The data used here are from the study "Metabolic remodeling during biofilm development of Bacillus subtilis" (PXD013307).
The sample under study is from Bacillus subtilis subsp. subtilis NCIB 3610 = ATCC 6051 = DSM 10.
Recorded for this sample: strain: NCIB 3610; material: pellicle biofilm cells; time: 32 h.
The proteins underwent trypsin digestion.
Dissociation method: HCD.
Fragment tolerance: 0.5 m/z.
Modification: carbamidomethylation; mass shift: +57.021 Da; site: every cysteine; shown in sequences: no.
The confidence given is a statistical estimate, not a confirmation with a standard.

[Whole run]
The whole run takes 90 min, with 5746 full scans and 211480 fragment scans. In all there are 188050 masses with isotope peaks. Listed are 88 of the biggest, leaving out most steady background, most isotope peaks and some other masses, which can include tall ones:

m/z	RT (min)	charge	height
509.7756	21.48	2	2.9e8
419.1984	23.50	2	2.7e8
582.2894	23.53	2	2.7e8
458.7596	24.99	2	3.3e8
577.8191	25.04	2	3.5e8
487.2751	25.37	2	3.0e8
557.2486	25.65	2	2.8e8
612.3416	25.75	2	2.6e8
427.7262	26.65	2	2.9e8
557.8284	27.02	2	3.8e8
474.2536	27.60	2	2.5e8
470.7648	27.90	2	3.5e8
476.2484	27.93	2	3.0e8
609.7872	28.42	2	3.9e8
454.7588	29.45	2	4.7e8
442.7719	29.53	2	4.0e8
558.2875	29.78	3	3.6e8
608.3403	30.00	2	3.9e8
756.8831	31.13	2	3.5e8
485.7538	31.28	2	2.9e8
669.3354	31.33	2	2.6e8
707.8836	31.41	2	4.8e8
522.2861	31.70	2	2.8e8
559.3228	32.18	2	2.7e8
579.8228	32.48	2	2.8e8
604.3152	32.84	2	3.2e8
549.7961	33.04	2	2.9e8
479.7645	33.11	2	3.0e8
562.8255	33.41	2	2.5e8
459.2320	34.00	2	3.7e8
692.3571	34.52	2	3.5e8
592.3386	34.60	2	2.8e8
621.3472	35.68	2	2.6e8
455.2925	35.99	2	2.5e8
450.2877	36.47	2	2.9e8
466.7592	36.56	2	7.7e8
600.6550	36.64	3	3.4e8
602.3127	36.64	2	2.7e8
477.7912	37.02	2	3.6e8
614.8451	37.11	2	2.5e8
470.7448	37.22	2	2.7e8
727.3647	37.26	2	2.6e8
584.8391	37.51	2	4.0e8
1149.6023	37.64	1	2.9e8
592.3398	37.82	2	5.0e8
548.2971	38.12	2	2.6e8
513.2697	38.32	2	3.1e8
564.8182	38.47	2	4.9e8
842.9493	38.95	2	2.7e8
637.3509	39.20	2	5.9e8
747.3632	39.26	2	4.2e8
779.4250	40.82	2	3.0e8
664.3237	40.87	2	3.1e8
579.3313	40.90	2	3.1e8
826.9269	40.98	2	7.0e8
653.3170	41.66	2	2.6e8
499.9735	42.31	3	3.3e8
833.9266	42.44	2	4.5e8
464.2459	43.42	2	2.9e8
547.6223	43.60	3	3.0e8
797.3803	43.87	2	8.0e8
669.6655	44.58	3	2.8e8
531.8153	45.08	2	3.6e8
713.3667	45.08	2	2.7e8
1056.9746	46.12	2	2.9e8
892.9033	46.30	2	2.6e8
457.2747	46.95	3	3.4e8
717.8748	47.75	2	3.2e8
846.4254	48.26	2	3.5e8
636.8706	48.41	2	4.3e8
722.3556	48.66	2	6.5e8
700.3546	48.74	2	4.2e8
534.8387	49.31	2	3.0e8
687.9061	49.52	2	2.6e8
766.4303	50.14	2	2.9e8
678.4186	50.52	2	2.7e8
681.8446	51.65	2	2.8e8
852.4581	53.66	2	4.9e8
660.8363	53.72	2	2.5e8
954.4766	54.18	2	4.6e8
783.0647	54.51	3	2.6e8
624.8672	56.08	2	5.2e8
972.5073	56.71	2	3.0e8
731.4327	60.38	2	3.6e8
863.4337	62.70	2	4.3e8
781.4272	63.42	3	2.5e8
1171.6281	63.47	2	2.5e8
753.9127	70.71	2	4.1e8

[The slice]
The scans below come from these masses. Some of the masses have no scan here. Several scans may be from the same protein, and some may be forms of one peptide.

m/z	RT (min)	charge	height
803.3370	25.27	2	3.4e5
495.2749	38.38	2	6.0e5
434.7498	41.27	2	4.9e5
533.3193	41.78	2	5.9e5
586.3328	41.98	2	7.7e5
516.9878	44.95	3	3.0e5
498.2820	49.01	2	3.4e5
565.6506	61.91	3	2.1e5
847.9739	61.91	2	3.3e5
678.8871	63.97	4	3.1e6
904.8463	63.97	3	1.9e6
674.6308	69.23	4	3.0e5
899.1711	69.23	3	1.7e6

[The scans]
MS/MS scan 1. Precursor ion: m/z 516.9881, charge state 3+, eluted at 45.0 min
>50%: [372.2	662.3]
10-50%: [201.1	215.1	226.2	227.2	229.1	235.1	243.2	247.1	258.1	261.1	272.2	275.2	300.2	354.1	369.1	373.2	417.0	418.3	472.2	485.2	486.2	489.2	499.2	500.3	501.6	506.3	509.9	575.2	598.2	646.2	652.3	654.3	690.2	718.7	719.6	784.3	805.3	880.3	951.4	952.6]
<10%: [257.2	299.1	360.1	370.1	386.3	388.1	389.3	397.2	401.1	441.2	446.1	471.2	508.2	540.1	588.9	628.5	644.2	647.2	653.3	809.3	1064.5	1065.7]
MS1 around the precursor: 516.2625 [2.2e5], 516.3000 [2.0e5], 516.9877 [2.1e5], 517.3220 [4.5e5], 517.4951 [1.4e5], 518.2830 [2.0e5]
Fragment annotation:
227.2,b2
275.2,y3
300.2,a3
372.2,y4
373.2,y4 13C
485.2,y5
598.2,y6
652.3,b6
653.3,b6 13C
662.3,y13^2
718.7,y14^2
784.3,y8
951.4,b9
1064.5,b10
First choice: LLTRPAIDAIIPGAK, secure, 99%
Protein: Uncharacterized oxidoreductase YccK (yccK, P46905)

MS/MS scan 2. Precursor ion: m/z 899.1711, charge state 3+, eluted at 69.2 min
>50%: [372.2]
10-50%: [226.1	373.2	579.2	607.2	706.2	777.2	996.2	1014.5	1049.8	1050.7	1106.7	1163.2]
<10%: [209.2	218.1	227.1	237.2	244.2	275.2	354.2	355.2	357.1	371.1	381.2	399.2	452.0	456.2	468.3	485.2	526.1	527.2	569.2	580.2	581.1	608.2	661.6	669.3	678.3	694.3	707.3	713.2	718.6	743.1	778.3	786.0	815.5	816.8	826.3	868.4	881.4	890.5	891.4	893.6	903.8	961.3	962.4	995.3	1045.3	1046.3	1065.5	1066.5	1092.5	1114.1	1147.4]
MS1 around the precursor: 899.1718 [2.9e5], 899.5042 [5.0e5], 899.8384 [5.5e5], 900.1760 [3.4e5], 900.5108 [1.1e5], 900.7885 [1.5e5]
Against scan 1, the neutral mass is about 1146.55 Da heavier. Shared peaks include scan 1's y3, y4, y5 and y14^2.
Fragment annotation:
218.1,y2
275.2,y3
372.2,y4
373.2,y4 13C
381.2,b4-H2O
399.2,b4
485.2,y5
579.2,y16^3 or a6
607.2,b6
608.2,b6 13C
669.3,y7
706.2,b7
707.3,b7 13C
718.6,y14^2
777.2,b8
778.3,b8 13C
890.5,b9
891.4,b9 13C
961.3,b10
962.4,b10 13C
1014.5,b19^2
1045.3,y20^2
1049.8,b20^2
1065.5,y11
1066.5,y11 13C
1147.4,b11
First choice: (pyro)-QADTAHVALAWLLTRPAIDAIIPGAK, secure, 99%
Protein: Uncharacterized oxidoreductase YccK (yccK, P46905)

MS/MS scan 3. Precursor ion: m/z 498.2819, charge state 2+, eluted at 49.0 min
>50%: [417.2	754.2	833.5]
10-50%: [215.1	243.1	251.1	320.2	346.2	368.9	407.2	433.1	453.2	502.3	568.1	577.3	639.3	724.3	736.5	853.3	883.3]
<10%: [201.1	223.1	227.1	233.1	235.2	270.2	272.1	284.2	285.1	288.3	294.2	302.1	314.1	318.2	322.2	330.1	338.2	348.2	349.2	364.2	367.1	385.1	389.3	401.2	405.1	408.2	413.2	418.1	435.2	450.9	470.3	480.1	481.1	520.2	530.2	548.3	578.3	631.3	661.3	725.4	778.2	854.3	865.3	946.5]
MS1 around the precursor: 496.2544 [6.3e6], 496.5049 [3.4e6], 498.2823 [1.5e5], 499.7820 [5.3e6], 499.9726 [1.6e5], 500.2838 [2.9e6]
Fragment annotation:
272.1,b3
294.2,y2
389.3,y3-H2O
401.2,b4-H2O
407.2,y3
520.2,y4
577.3,y5
578.3,y5 13C
724.3,y6
725.4,y6 13C
853.3,y7
854.3,y7 13C
First choice: AAEFGILFK, probable, 90%
Protein: Copper-exporting P-type ATPase (copA, O32220)

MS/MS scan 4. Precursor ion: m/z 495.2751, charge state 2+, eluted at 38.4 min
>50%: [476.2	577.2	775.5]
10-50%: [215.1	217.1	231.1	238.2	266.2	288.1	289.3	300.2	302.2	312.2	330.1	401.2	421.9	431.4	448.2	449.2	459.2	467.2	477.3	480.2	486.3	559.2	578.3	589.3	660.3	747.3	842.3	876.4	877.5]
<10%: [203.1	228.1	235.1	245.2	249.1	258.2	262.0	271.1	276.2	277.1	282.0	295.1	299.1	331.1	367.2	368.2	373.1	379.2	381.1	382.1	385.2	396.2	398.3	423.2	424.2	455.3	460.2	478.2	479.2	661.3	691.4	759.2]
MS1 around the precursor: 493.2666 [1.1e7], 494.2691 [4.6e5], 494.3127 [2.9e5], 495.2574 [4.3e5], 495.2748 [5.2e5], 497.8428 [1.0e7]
Fragment annotation:
215.1,b2
295.1,y5^2
302.2,a3
312.2,b3-H2O
330.1,b3
379.2,y3
401.2,b4
459.2,y4-NH3
476.2,y4
477.3,y4 13C
589.3,y5
660.3,y6
661.3,y6 13C
775.5,y7
876.4,y8
877.5,y8 13C
First choice: LTDAIPFGR, secure, 99%
Protein: Copper-exporting P-type ATPase (copA, O32220)

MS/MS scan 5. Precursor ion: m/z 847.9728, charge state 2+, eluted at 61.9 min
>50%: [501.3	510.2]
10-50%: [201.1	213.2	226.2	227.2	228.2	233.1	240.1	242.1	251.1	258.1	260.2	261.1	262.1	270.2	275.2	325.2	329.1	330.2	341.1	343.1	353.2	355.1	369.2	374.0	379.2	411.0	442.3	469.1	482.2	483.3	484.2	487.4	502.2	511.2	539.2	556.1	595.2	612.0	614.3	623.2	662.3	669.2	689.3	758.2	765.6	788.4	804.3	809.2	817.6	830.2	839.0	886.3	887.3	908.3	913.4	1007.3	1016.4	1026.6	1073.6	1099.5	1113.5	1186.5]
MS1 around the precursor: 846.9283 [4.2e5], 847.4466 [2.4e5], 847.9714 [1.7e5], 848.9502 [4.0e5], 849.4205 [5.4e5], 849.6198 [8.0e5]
Fragment annotation:
201.1,b2
240.1,b3-H2O
258.1,b3
275.2,y2
343.1,a4
353.2,b4-H2O
442.3,b5
501.3,y4
502.2,y4 13C
539.2,b6-NH3
614.3,y5
669.2,b7
839.0,parent-H2O^2
913.4,y8
1026.6,y9
First choice: EAGIANIIAEVLPEQK, secure, 99%
Protein: Copper-exporting P-type ATPase (copA, O32220)

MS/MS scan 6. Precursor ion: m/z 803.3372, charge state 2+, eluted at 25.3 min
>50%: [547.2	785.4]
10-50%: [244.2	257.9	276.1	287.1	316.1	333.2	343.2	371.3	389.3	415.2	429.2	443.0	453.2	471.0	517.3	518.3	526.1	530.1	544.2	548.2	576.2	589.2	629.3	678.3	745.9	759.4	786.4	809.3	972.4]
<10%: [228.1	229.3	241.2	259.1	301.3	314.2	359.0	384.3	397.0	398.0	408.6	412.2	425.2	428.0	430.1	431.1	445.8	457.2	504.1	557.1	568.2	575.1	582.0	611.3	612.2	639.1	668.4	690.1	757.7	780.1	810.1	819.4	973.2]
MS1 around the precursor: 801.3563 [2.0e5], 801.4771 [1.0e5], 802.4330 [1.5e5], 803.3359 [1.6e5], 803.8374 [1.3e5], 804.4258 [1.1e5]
Fragment annotation:
276.1,y2
415.2,b5-H2O
547.2,y5
548.2,y5 13C
678.3,y6
809.3,y7
810.1,y7 13C
972.4,y8
First choice: SSSGNSNYMMPSSTR, secure, 99%
Protein: SPbeta prophage-derived probable integrase/recombinase YopP (yopP, O34336)

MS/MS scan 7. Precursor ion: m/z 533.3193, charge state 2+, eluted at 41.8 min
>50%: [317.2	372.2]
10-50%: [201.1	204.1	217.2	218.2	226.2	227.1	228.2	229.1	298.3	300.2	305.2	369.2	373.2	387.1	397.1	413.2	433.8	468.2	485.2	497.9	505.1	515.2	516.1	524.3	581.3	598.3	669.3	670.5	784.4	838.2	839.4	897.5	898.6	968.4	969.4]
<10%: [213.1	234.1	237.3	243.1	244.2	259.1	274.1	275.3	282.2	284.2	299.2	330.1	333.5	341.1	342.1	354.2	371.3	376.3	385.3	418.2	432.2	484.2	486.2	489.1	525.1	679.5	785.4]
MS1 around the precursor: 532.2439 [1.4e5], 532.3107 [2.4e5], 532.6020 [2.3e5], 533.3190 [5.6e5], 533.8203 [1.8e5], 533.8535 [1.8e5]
Against scan 1, this peptide measures about 483.32 Da lighter. Recurring here: that scan's y4, y5, y6 and y8. Shifted by that mass: scan 1's b9 to 468.2 (b5 here), b10 to 581.3 (b6 here).
Fragment annotation:
201.1,y2-NH3
218.2,y2
243.1,y5^2
282.2,b3
354.2,y4-H2O
369.2,a4
372.2,y4
373.2,y4 13C
397.1,b4
468.2,b5
485.2,y5
486.2,y5 13C
524.3,parent-H2O^2
581.3,b6
598.3,y6
669.3,y7
784.4,y8
785.4,y8 13C
897.5,y9
898.6,y9 13C
968.4,y10
969.4,y10 13C
First choice: PAIDAIIPGAK, secure, 99%
Protein: Uncharacterized oxidoreductase YccK (yccK, P46905)

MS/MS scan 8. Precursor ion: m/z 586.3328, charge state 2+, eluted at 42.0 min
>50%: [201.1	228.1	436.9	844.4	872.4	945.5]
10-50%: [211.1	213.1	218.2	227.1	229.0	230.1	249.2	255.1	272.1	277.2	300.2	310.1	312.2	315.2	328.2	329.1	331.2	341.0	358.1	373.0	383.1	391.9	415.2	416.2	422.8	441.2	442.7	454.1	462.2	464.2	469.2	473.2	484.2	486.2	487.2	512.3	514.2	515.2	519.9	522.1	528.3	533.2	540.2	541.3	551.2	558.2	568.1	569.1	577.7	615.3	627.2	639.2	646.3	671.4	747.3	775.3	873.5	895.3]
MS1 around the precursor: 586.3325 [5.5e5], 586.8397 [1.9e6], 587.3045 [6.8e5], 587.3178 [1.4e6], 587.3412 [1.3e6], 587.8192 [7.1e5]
Fragment annotation:
201.1,b2
272.1,a3
300.2,b3
315.2,y3-H2O
415.2,y4-NH3
436.9,y8^2
512.3,b5
627.2,b6
775.3,y7
872.4,y8
873.5,y8 13C
First choice: SLVPDDLVVSK, probable, 95%
Protein: SPbeta prophage-derived probable integrase/recombinase YopP (yopP, O34336)

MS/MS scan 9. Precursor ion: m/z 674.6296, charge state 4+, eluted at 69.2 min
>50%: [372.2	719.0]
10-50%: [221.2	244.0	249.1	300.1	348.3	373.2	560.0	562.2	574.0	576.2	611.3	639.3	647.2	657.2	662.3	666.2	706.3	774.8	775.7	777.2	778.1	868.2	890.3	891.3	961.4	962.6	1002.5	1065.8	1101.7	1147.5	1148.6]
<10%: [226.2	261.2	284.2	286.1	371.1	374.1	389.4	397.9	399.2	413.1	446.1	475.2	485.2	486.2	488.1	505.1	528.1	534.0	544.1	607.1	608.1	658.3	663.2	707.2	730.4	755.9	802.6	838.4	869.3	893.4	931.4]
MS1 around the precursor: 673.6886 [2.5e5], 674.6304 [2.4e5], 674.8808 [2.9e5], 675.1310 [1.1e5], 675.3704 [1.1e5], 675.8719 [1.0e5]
The same neutral mass as scan 2, at another charge and at about the same time. Recurring here: scan 2's b6, b7, b8, b9, b10, b11, y4 and y5.
Fragment annotation:
371.1,a4
372.2,y4
389.4,b8^2
399.2,b4
485.2,y5
607.1,b6
662.3,y13^2
706.3,b7
707.2,b7 13C
774.8,y15^2
775.7,b22^3
777.2,b8
838.4,y24^3
868.2,y16^2
890.3,b9
961.4,b10
1147.5,b11
1148.6,b11 13C
First choice: (pyro)-QADTAHVALAWLLTRPAIDAIIPGAK, secure, 99%
Protein: Uncharacterized oxidoreductase YccK (yccK, P46905)

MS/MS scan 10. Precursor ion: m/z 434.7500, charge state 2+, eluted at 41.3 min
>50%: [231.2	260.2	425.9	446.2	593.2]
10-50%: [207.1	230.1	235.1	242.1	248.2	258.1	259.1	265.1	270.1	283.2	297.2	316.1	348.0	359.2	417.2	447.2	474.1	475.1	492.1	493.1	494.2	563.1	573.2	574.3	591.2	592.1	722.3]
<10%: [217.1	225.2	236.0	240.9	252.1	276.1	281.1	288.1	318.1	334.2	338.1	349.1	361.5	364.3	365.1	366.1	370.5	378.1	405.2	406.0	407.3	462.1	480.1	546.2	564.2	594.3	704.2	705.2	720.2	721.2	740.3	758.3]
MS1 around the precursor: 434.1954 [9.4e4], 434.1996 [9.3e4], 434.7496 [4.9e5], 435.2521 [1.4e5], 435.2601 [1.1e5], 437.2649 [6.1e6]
Fragment annotation:
242.1,y2-H2O
258.1,b2-H2O
260.2,y2
276.1,b2
297.2,y5^2
359.2,y3
405.2,b3-H2O
406.0,b3-NH3
425.9,parent-H2O^2
446.2,y4
447.2,y4 13C
492.1,b4-H2O
591.2,b5-H2O
592.1,b5-H2O 13C
593.2,y5
594.3,y5 13C
704.2,b6-H2O
722.3,b6
740.3,y6
First choice: QFFSVIK, probable, 95%
Protein: SPbeta prophage-derived probable integrase/recombinase YopP (yopP, O34336)

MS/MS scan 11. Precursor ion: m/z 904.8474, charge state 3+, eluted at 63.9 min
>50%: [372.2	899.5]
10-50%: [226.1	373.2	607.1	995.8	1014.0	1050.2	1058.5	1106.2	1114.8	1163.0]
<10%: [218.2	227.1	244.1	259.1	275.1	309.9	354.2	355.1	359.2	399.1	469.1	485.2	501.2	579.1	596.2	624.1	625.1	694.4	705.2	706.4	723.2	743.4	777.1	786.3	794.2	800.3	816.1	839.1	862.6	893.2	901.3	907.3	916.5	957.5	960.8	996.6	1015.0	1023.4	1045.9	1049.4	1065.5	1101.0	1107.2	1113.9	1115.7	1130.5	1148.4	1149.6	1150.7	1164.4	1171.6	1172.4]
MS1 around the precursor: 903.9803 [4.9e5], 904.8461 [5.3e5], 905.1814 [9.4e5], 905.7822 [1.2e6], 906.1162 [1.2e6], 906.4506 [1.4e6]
Compared with scan 2, this peptide measures about 17.03 Da heavier. Shared peaks include that scan's y2, y3, y4, y5 and y11. Shifted by that mass, divided by the ion's charge: scan 2's b6 to 624.1, b7 to 723.2, b20^2 to 1058.5.
Fragment annotation:
218.2,y2
275.1,y3
354.2,y4-H2O
372.2,y4
373.2,y4 13C
399.1,b4-NH3
485.2,y5
607.1,b6-NH3
624.1,b6
625.1,b6 13C
723.2,b7
995.8,y19^2
1014.0,b19-NH3^2 or b19-H2O^2
1058.5,b20^2
1065.5,y11
1114.8,b21^2
1171.6,b22^2
First choice: QADTAHVALAWLLTRPAIDAIIPGAK, probable, 95%
Protein: Uncharacterized oxidoreductase YccK (yccK, P46905)

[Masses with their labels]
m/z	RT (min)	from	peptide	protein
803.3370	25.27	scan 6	SSSGNSNYMMPSSTR	yopP
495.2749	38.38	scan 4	LTDAIPFGR	copA
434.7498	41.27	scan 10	QFFSVIK	yopP
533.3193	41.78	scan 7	PAIDAIIPGAK	yccK
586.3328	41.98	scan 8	SLVPDDLVVSK	yopP
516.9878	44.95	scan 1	LLTRPAIDAIIPGAK	yccK
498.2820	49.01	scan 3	AAEFGILFK	copA
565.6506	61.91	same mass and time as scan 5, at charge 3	EAGIANIIAEVLPEQK	copA
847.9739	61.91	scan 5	EAGIANIIAEVLPEQK	copA
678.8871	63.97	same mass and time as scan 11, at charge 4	QADTAHVALAWLLTRPAIDAIIPGAK	yccK
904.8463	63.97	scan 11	QADTAHVALAWLLTRPAIDAIIPGAK	yccK
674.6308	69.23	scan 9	(pyro)-QADTAHVALAWLLTRPAIDAIIPGAK	yccK
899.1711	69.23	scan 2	(pyro)-QADTAHVALAWLLTRPAIDAIIPGAK	yccK

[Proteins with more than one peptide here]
- Scans 1, 2, 7, 9 and 11: 3 peptides of Uncharacterized oxidoreductase YccK (yccK, P46905). These scans cover residues 256-281 of its 310 residues.
- Scans 3, 4 and 5: 3 peptides of Copper-exporting P-type ATPase (copA, O32220). These scans cover residues 474-482, 511-519 and 664-679 of its 802 residues.
- Scans 6, 8 and 10: 3 peptides of SPbeta prophage-derived probable integrase/recombinase YopP (yopP, O34336). These scans cover residues 28-42, 57-63 and 69-79 of its 358 residues.